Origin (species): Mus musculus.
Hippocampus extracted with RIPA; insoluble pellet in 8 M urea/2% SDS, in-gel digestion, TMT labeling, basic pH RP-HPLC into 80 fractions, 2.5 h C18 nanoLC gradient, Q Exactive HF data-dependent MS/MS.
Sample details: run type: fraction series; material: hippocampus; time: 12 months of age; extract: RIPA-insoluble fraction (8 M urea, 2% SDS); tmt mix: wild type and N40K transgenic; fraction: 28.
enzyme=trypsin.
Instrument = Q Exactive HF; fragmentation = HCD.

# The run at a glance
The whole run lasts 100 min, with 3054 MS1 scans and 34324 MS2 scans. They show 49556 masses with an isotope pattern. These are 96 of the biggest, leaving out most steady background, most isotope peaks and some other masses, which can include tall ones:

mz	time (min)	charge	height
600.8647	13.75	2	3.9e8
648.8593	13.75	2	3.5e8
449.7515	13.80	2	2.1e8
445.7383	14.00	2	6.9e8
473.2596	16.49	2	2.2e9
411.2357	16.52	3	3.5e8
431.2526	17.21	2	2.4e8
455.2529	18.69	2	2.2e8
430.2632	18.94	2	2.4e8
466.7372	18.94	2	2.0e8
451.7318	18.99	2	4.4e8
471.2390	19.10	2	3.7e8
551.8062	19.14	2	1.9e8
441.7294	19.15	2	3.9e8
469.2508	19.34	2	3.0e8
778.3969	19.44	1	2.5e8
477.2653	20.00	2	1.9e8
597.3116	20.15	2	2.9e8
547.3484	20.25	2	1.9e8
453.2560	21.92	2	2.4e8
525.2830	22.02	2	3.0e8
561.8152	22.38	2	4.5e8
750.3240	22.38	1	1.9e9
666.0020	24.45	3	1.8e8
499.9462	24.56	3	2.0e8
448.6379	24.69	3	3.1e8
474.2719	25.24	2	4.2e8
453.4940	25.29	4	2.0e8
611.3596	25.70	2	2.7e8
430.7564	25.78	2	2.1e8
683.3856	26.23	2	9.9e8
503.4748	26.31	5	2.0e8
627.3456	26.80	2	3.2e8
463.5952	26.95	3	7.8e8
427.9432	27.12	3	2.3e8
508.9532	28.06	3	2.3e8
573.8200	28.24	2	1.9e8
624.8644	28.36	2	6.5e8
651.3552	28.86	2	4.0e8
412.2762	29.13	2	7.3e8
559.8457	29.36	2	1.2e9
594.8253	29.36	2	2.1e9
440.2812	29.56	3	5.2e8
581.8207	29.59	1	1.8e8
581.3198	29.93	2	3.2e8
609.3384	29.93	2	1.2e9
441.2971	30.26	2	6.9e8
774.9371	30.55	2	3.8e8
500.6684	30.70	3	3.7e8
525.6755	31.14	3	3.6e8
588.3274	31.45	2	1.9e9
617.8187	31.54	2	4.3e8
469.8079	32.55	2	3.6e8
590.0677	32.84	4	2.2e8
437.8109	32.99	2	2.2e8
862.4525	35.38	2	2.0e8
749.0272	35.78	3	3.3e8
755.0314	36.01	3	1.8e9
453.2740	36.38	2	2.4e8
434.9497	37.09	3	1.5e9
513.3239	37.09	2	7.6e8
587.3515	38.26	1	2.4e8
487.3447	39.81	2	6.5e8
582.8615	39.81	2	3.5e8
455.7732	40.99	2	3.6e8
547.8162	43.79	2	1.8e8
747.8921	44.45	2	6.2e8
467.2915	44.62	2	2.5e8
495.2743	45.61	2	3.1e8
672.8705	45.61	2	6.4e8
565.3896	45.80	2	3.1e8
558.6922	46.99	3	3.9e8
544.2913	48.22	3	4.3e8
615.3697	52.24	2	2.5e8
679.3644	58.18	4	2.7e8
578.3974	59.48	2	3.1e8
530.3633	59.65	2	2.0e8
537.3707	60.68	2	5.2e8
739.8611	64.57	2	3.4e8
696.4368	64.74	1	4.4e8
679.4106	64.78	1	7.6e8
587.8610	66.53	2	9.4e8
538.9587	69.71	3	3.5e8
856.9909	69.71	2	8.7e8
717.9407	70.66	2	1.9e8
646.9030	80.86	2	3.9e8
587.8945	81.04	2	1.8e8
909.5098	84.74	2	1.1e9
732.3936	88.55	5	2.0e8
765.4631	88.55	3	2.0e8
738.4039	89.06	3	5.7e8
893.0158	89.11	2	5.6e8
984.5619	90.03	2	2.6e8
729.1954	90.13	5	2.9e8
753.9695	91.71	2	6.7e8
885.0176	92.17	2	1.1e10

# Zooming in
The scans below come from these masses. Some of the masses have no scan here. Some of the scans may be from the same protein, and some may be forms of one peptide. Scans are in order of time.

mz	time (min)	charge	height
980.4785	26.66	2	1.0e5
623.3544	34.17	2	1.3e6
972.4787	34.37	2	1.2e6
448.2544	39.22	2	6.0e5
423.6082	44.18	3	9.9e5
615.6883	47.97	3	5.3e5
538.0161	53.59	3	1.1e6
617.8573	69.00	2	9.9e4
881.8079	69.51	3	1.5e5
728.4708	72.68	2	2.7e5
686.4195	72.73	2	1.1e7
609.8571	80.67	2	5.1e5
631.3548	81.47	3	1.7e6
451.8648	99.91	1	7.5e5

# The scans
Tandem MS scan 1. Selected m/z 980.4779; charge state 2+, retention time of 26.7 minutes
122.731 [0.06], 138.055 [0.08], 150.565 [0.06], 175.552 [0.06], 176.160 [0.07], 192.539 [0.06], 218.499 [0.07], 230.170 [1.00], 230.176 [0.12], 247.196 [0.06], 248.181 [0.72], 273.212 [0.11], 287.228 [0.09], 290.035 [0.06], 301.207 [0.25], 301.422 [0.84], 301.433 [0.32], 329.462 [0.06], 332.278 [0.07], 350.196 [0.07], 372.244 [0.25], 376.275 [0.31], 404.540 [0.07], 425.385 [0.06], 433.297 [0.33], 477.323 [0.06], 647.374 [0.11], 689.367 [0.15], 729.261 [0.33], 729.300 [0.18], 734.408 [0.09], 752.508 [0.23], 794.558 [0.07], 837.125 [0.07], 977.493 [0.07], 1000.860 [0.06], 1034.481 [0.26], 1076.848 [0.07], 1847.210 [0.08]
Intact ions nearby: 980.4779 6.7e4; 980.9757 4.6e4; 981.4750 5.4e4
Peak assignments:
  376.275 y1 +K(tmt)
  433.297 y2 +G
  301.207 b1 +(tmt)-A
  372.244 b2 +A
  689.367 b5 +TSE
  1034.481 b8 +TED
  647.374 y4-CH4SO
  734.408 y5-CH4SO
  977.493 y7-CH4SO
  273.212 a1
  230.170 intact tag
Leading candidate: (tmt)-AATSETEDQSM(ox)MGK(tmt)
Assignment confidence: 45%
Other possibilities: (tmt)-AATSETEDQSMM(ox)GK(tmt) [40%]
The peaks do not settle the modification site.
Source protein: Potassium voltage-gated channel subfamily KQT member 3 (Kcnq3, Q8K3F6)

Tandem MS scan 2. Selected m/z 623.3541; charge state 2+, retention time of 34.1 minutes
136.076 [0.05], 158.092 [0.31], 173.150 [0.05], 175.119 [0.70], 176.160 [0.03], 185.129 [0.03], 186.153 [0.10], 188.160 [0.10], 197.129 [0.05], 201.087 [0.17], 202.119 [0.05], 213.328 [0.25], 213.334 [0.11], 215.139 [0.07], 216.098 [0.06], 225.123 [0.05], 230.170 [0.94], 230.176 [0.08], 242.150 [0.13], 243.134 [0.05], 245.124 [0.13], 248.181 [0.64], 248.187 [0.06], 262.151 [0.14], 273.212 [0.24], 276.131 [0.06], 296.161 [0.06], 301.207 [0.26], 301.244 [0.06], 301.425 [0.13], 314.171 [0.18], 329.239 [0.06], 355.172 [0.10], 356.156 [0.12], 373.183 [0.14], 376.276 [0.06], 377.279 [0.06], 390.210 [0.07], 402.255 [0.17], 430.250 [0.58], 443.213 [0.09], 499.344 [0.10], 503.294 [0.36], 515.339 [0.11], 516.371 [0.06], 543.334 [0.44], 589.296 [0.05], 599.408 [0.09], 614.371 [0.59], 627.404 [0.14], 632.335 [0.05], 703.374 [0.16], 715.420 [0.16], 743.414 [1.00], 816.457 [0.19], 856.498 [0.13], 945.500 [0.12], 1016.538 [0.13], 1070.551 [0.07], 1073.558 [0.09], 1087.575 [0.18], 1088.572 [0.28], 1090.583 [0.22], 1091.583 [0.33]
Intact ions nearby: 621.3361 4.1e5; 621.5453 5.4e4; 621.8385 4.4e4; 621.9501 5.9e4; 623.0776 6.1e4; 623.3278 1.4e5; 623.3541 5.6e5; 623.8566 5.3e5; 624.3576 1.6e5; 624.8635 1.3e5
Peak assignments:
  175.119 y1 +R
  262.151 y2 +S
  390.210 y3 +Q
  503.294 y4 +I
  632.335 y5 +E
  703.374 y6 +A
  816.457 y7 +I
  945.500 y8 +E
  301.207 b1 +(tmt)-A
  430.250 b2 +E
  543.334 b3 +I
  614.371 b4 +A
  743.414 b5 +E
  856.498 b6 +I
  158.092 y1-NH3
  245.124 y2-NH3
  373.183 y3-NH3
  273.212 a1
  402.255 a2
  515.339 a3
  715.420 a5
  185.129 int IA
  201.087 int AE
  215.139 int EI-CO
  216.098 int QS
  225.123 int EI-H2O
  242.150 int IQ
  243.134 int EI
  296.161 int EIA-H2O
  314.171 int EIA
  443.213 int EIAE
  230.170 intact tag
Leading candidate: (tmt)-AEIAEIQSR
Assignment confidence: 99%
Source protein: RalA-binding protein 1 (Ralbp1, Q62172)

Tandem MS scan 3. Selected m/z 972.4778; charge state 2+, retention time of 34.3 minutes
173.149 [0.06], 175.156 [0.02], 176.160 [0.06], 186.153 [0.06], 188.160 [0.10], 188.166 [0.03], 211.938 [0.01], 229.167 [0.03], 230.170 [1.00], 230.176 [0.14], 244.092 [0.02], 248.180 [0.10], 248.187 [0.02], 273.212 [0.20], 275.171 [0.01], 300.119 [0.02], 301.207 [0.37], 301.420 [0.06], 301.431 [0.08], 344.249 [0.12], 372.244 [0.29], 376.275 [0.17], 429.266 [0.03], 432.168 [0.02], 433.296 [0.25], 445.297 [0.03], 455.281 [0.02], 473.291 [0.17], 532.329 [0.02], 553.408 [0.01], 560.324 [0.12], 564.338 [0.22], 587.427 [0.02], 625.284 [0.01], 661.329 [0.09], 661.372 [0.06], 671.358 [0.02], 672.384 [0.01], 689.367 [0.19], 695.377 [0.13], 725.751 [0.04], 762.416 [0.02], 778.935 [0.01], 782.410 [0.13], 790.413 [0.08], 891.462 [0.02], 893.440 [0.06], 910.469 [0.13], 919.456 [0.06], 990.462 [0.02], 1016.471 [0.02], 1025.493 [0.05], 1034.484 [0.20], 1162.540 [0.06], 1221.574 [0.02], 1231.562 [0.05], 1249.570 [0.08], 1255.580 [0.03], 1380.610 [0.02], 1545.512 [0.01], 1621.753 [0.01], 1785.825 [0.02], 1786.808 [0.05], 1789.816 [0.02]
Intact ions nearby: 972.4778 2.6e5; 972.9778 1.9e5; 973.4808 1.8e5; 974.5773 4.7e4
Peak assignments:
  376.275 y1 +K(tmt)
  433.296 y2 +G
  564.338 y3 +M
  695.377 y4 +M
  782.410 y5 +S
  910.469 y6 +Q
  1025.493 y7 +D
  1255.580 y9 +TE
  301.207 b1 +(tmt)-A
  372.244 b2 +A
  473.291 b3 +T
  560.324 b4 +S
  689.367 b5 +E
  790.413 b6 +T
  919.456 b7 +E
  1034.484 b8 +D
  1162.540 b9 +Q
  1249.570 b10 +S
  1380.610 b11 +M
  893.440 y6-NH3
  455.281 b3-H2O
  671.358 b5-H2O
  1016.471 b8-H2O
  1231.562 b10-H2O
  273.212 a1
  344.249 a2
  445.297 a3
  532.329 a4
  661.372 a5
  762.416 a6
  891.462 a7
  1221.574 a10
  244.092 int DQ
  230.170 intact tag
Leading candidate: (tmt)-AATSETEDQSMMGK(tmt)
Assignment confidence: 99%
Source protein: Potassium voltage-gated channel subfamily KQT member 3 (Kcnq3, Q8K3F6)

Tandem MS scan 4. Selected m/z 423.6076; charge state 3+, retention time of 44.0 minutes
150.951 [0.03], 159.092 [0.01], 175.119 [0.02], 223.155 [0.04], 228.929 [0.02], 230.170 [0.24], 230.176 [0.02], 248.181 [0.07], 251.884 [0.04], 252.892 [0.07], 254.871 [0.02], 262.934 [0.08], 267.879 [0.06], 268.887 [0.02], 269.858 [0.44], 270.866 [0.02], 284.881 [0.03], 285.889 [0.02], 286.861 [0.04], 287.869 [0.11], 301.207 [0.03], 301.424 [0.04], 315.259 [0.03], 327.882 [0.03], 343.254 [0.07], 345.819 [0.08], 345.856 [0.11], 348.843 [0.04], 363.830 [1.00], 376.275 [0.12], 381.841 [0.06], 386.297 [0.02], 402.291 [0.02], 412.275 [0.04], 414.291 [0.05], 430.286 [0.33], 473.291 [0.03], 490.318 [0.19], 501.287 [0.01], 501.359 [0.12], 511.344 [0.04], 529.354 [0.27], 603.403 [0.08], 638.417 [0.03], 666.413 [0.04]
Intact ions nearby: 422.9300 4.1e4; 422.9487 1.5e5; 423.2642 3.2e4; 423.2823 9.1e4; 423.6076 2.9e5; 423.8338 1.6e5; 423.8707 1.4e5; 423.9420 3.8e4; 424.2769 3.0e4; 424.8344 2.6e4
Peak assignments:
  376.275 y1 +K(tmt)
  490.318 y2 +N
  603.403 y3 +I
  343.254 b1 +(tmt)-L
  430.286 b2 +S
  529.354 b3 +V
  666.413 b4 +H
  473.291 y2-NH3
  412.275 b2-H2O
  511.344 b3-H2O
  315.259 a1
  402.291 a2
  501.359 a3
  638.417 a4
  230.170 intact tag
Leading candidate: (tmt)-LSVHINK(tmt)
Assignment confidence: 99%
Source protein: Metabotropic glutamate receptor 5 (Grm5, Q3UVX5)

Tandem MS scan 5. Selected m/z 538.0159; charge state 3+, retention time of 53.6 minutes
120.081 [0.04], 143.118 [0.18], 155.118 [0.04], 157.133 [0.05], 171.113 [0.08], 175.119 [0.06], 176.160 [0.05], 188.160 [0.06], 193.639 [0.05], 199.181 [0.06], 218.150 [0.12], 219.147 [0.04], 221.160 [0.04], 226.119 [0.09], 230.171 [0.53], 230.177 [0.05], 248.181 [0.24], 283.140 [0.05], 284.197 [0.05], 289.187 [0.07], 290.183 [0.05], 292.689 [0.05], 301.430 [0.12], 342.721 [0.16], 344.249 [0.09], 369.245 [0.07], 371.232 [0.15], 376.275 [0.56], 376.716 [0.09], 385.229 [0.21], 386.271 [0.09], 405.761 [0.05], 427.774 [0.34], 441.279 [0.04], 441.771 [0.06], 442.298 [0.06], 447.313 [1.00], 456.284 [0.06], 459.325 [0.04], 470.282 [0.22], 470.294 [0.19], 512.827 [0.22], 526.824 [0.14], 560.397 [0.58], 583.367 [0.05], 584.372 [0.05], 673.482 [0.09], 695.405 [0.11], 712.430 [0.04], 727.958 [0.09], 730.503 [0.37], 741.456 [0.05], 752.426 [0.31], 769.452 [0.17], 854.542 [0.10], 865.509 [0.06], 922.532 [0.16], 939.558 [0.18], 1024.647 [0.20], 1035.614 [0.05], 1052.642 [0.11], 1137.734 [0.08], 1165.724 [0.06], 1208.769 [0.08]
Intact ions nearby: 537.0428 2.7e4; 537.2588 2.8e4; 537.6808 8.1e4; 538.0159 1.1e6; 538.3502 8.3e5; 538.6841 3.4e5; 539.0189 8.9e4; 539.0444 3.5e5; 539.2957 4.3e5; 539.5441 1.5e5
Peak assignments:
  376.275 y1 +K(tmt)
  447.313 y2 +A
  560.397 y3 +L
  673.482 y4 +L
  730.503 y5 +G
  386.271 b1 +(tmt)-R
  193.639 b1(2+)
  584.372 b3 +TP
  292.689 b3(2+)
  712.430 b4 +Q
  769.452 b5 +G
  385.229 b5(2+)
  441.771 b6(2+) +I
  939.558 b7 +G
  470.282 b7(2+)
  1052.642 b8 +L
  526.824 b8(2+)
  1165.724 b9 +L
  583.367 b9(2+)
  442.298 y7-NH3(2+)
  470.294 b2-NH3
  695.405 b4-NH3
  752.426 b5-NH3
  376.716 b5-NH3(2+)
  865.509 b6-NH3
  922.532 b7-NH3
  1035.614 b8-NH3
  459.325 a2
  741.456 a5
  1024.647 a8
  1137.734 a9
  143.118 int GI-CO
  171.113 int GI
  226.119 int PQ
  283.140 int PQG
  284.197 int IGL
  230.171 intact tag
Leading candidate: (tmt)-RTPQGIGLLAK(tmt)
Assignment confidence: 99%
Source protein: Potassium voltage-gated channel subfamily KQT member 3 (Kcnq3, Q8K3F6)

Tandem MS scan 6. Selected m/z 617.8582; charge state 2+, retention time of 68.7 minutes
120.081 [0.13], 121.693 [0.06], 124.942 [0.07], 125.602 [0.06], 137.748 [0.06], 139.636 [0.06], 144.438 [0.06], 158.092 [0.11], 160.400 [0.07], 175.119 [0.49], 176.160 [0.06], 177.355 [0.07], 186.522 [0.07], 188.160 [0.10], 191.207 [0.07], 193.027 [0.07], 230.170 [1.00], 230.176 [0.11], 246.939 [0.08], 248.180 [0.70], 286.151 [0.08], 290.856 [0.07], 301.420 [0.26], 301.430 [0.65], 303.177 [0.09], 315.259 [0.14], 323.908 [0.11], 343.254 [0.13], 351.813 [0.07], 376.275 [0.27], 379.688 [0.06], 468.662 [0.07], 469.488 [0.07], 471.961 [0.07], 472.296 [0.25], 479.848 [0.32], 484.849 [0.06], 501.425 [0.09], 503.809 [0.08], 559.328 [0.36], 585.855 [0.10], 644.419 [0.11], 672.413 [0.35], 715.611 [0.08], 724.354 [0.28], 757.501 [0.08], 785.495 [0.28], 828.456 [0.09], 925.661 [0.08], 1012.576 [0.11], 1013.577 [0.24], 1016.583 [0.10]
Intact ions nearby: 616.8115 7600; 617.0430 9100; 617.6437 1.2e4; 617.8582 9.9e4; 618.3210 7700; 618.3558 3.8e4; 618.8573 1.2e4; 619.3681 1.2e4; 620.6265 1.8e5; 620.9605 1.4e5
Peak assignments:
  175.119 y1 +R
  303.177 y2 +Q
  343.254 b1 +(tmt)-L
  472.296 b2 +E
  559.328 b3 +S
  672.413 b4 +L
  785.495 b5 +L
  158.092 y1-NH3
  286.151 y2-NH3
  828.456 y7-CH4SO
  315.259 a1
  644.419 a4
  757.501 a5
  585.855 p-CH4SO(2+)
  230.170 intact tag
Leading candidate: (tmt)-LESLLM(ox)QR
Assignment confidence: 99%
Source protein: Rho family-interacting cell polarization regulator 1 (Ripor1, Q68FE6)

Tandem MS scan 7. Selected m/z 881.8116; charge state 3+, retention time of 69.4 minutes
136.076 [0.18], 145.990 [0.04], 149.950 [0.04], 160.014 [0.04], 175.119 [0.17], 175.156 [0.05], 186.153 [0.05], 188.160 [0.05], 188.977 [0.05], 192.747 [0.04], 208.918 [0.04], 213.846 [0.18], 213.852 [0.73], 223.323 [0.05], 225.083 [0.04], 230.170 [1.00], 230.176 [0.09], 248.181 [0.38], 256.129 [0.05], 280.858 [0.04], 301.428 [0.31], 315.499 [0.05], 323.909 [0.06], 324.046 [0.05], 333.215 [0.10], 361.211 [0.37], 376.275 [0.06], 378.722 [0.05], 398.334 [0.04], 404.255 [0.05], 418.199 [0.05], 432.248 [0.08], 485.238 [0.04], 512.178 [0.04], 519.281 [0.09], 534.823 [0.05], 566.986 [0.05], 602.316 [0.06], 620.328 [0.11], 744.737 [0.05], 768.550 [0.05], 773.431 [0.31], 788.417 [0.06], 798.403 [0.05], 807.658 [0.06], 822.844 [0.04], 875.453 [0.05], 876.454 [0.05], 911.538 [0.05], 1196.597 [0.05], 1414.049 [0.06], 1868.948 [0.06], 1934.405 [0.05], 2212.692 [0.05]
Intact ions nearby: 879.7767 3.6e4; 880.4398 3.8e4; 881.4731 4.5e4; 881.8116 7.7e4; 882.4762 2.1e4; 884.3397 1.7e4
Peak assignments:
  175.119 y1 +R
  773.431 y7
  361.211 b1 +(tmt)-M
  432.248 b2 +A
  519.281 b3 +S
  620.328 b4 +T
  788.417 b6 +PA
  875.453 b7 +S
  602.316 b4-H2O
  333.215 a1
  404.255 a2
  256.129 int PAS
  136.076 immonium Y
  230.170 intact tag
  876.454 b7 M+1
Leading candidate: (tmt)-MASTPASYGNTTTK(tmt)PMGLLSR isolated at M+1
Assignment confidence: 90%
Source protein: Sec1 family domain-containing protein 1 (Scfd1, Q8BRF7)

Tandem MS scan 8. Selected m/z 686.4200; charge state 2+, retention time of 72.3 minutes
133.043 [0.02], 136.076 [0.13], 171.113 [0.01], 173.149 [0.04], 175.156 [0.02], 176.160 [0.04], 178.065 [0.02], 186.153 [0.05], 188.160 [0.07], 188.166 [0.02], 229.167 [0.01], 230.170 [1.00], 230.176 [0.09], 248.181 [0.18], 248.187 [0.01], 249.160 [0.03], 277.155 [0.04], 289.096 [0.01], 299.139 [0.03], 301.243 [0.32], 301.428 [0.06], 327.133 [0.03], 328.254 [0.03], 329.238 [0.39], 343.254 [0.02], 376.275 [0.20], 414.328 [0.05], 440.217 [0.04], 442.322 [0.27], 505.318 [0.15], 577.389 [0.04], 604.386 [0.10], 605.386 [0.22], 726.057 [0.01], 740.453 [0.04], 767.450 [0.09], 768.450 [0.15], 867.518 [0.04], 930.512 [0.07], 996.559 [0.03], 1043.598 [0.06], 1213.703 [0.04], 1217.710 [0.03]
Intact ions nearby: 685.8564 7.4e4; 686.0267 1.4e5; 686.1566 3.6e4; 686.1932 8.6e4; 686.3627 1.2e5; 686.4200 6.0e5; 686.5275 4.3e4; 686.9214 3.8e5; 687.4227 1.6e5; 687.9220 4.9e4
Peak assignments:
  376.275 y1 +K(tmt)
  505.318 y2 +E
  604.386 y3 +V
  767.450 y4 +Y
  930.512 y5 +Y
  1043.598 y6 +L
  329.238 b1 +(tmt)-V
  442.322 b2 +L
  605.386 b3 +Y
  768.450 b4 +Y
  867.518 b5 +V
  996.559 b6 +E
  301.243 a1
  414.328 a2
  577.389 a3
  740.453 a4
  249.160 int LY-CO
  277.155 int LY
  299.139 int YY-CO
  327.133 int YY
  440.217 int LYY
  136.076 immonium Y
  230.170 intact tag
Leading candidate: (tmt)-VLYYVEK(tmt)
Assignment confidence: 99%
Source protein: Immunoglobulin-like domain-containing receptor 2 (Ildr2, B5TVM2)

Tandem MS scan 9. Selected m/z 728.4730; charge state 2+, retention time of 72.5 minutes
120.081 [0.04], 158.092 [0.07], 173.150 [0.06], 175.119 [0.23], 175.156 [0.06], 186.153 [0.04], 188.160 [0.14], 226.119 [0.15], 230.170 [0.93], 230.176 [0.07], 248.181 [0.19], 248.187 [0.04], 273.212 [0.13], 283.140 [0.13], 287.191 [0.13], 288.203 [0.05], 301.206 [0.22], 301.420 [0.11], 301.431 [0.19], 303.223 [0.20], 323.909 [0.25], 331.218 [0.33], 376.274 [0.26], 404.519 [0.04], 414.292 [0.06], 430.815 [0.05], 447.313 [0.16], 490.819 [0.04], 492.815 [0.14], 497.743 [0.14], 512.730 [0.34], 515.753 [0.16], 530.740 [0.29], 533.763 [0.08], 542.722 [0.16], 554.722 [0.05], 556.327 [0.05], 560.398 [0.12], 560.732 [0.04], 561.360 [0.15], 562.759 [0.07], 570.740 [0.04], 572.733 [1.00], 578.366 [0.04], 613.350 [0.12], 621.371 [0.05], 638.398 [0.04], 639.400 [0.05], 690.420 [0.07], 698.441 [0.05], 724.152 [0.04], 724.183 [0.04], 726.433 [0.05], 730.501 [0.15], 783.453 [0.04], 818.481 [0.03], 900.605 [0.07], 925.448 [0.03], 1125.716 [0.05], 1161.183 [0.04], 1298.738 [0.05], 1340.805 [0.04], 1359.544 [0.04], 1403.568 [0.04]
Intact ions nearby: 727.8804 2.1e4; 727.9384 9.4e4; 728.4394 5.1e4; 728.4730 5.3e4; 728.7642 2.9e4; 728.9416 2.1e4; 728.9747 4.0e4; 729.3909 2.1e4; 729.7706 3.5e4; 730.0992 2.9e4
Relative to scan 5, the neutral mass is about 156.09 Da lighter. Shared peaks include that scan's y1, y2, y3 and y5. Shifted by that mass: scan 5's b4 to 556.327 (b3 here), b5 to 613.350 (b4 here), b7 to 783.453 (b6 here).
Peak assignments:
  376.274 y1 +K(tmt)
  447.313 y2 +A
  560.398 y3 +L
  730.501 y5 +GL
  900.605 y7 +GI
  1125.716 y9 +PQ
  331.218 b1 +(tmt)-T
  556.327 b3 +PQ
  613.350 b4 +G
  726.433 b5 +I
  783.453 b6 +G
  303.223 a1
  698.441 a5
  230.170 intact tag
Leading candidate: (tmt)-TPQGIGLLAK(tmt)
Assignment confidence: 99%
Source protein: Potassium voltage-gated channel subfamily KQT member 3 (Kcnq3, Q8K3F6)

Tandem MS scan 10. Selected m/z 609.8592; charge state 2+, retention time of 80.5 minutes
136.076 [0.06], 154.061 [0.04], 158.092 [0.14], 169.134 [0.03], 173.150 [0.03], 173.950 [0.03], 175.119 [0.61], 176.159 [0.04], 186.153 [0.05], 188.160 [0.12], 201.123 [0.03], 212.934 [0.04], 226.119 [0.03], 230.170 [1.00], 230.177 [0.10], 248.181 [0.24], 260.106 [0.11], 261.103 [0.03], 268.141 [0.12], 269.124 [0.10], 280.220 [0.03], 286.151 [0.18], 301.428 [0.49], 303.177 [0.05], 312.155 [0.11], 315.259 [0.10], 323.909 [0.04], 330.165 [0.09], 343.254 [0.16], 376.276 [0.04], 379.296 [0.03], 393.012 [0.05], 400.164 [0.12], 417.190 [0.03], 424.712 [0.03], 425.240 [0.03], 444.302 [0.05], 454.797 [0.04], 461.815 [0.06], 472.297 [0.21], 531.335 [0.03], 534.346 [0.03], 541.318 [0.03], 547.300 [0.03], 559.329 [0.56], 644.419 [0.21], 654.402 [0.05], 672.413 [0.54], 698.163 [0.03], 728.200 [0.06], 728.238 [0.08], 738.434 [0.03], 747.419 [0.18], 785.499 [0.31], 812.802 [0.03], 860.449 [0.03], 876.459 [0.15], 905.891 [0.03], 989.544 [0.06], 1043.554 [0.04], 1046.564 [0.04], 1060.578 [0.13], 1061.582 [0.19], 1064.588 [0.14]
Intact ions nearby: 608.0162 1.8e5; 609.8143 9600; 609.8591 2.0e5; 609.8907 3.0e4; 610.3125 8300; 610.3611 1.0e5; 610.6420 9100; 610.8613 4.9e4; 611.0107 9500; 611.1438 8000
Compared with scan 6, this peptide measures about 16.00 Da lighter. Recurring here: scan 6's b1, b2, b3, b4, b5, y1 and y2.
Peak assignments:
  175.119 y1 +R
  303.177 y2 +Q
  547.300 y4 +LM
  747.419 y6 +SL
  876.459 y7 +E
  343.254 b1 +(tmt)-L
  472.297 b2 +E
  559.329 b3 +S
  672.413 b4 +L
  785.499 b5 +L
  158.092 y1-NH3
  286.151 y2-NH3
  417.190 y3-NH3
  541.318 b3-H2O
  654.402 b4-H2O
  315.259 a1
  444.302 a2
  531.335 a3
  644.419 a4
  201.123 int SL
  260.106 int MQ
  312.155 int ESL-H2O
  330.165 int ESL
  230.170 intact tag
Leading candidate: (tmt)-LESLLMQR
Assignment confidence: 99%
Source protein: Rho family-interacting cell polarization regulator 1 (Ripor1, Q68FE6)

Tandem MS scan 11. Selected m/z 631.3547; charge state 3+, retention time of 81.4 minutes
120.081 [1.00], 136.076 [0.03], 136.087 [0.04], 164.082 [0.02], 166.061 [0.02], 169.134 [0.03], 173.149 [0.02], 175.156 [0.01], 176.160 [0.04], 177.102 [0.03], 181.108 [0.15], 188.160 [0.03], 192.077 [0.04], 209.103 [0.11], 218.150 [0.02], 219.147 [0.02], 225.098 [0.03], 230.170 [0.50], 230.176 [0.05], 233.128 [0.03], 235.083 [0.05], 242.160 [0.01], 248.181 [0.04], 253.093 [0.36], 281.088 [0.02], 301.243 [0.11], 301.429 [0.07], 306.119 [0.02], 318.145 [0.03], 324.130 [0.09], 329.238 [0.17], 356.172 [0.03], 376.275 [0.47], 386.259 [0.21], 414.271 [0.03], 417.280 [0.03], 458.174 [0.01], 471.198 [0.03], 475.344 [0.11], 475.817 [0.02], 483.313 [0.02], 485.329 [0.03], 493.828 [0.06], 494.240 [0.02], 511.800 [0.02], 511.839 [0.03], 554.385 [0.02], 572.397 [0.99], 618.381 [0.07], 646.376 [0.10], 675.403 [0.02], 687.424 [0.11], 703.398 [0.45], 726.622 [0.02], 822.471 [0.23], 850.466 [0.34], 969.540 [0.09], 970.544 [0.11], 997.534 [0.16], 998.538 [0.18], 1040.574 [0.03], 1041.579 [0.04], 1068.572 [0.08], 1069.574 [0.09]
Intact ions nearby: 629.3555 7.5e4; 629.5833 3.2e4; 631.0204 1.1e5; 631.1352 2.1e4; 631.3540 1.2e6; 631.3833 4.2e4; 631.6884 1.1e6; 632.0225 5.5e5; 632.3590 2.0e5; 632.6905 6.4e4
Peak assignments:
  376.275 y1 +K(tmt)
  475.344 y2 +V
  572.397 y3 +P
  687.424 y4 +D
  329.238 b1 +(tmt)-V
  386.259 b2 +G
  483.313 b3 +P
  646.376 b4 +Y
  703.398 b5 +G
  850.466 b6 +F
  997.534 b7 +F
  1068.572 b8 +A
  554.385 y3-H2O
  301.243 a1
  618.381 a4
  675.403 a5
  822.471 a6
  969.540 a7
  1040.574 a8
  181.108 int AH-CO
  209.103 int AH
  225.098 int HD-CO
  253.093 int HD
  318.145 int GPY
  324.130 int AHD
  356.172 int FAH
  471.198 int FAHD
  120.081 immonium F
  136.076 immonium Y
  230.170 intact tag
  970.544 a7 M+1
  998.538 b7 M+1
  1041.579 a8 M+1
  1069.574 b8 M+1
Leading candidate: (tmt)-VGPYGFFAHDPVK(tmt)
Assignment confidence: 99%
Source protein: Potassium voltage-gated channel subfamily KQT member 3 (Kcnq3, Q8K3F6)

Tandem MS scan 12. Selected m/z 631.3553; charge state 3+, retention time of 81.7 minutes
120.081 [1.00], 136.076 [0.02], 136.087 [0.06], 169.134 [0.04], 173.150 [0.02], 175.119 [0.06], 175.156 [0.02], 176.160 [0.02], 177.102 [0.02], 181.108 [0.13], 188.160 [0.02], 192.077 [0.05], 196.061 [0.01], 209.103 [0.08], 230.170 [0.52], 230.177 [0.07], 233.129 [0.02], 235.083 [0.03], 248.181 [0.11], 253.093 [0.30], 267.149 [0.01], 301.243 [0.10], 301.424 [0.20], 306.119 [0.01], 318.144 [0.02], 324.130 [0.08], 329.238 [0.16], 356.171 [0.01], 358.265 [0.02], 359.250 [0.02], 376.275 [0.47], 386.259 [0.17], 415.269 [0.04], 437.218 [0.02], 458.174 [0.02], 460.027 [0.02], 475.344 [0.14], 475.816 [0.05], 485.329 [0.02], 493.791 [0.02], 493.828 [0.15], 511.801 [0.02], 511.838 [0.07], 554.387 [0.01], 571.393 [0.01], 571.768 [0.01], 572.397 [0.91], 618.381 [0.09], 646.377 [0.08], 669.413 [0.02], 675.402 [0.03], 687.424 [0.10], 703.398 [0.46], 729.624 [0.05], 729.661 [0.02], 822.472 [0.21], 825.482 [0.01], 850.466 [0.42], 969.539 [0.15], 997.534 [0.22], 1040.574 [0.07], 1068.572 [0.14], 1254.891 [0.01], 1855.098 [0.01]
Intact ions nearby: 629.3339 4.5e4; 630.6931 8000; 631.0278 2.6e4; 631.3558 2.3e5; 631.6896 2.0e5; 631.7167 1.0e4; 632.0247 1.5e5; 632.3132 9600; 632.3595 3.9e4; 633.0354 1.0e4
The same precursor as scan 11 and at about the same time. The peaks in common include that scan's b5, b6, b7, b8, y1, y2, y3 and y4.
Peak assignments:
  376.275 y1 +K(tmt)
  475.344 y2 +V
  572.397 y3 +P
  687.424 y4 +D
  329.238 b1 +(tmt)-V
  386.259 b2 +G
  646.377 b4 +PY
  703.398 b5 +G
  850.466 b6 +F
  997.534 b7 +F
  1068.572 b8 +A
  359.250 y1-NH3
  554.387 y3-H2O
  669.413 y4-H2O
  301.243 a1
  358.265 a2
  618.381 a4
  675.402 a5
  822.472 a6
  969.539 a7
  1040.574 a8
  181.108 int AH-CO
  209.103 int AH
  253.093 int HD
  318.144 int GPY
  324.130 int AHD
  356.171 int FAH
  120.081 immonium F
  136.076 immonium Y
  230.170 intact tag
Leading candidate: (tmt)-VGPYGFFAHDPVK(tmt)
Assignment confidence: 99%
Source protein: Potassium voltage-gated channel subfamily KQT member 3 (Kcnq3, Q8K3F6)

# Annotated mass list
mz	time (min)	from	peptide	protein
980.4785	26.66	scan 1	(tmt)-AATSETEDQSM(ox)MGK(tmt) (site uncertain)	Kcnq3
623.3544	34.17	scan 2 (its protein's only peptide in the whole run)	(tmt)-AEIAEIQSR	Ralbp1 (rests on one peptide)
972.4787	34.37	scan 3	(tmt)-AATSETEDQSMMGK(tmt)	Kcnq3
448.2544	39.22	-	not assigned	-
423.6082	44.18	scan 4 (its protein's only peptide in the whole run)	(tmt)-LSVHINK(tmt)	Grm5 (rests on one peptide)
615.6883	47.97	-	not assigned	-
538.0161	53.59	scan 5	(tmt)-RTPQGIGLLAK(tmt)	Kcnq3
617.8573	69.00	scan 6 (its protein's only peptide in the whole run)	(tmt)-LESLLM(ox)QR	Ripor1 (rests on one peptide)
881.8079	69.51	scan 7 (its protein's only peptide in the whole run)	(tmt)-MASTPASYGNTTTK(tmt)PMGLLSR isolated at M+1	Scfd1 (rests on one peptide)
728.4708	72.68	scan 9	(tmt)-TPQGIGLLAK(tmt)	Kcnq3
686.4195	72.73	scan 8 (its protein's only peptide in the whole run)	(tmt)-VLYYVEK(tmt)	Ildr2 (rests on one peptide)
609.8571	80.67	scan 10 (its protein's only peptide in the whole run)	(tmt)-LESLLMQR	Ripor1 (rests on one peptide)
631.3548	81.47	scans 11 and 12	(tmt)-VGPYGFFAHDPVK(tmt)	Kcnq3
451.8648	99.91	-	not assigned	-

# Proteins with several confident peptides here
- Scans 1, 3, 5, 9, 11 and 12: 4 peptides of Potassium voltage-gated channel subfamily KQT member 3 (Kcnq3, Q8K3F6). These scans cover residues 81-91, 609-622 and 708-720 of its 873 residues.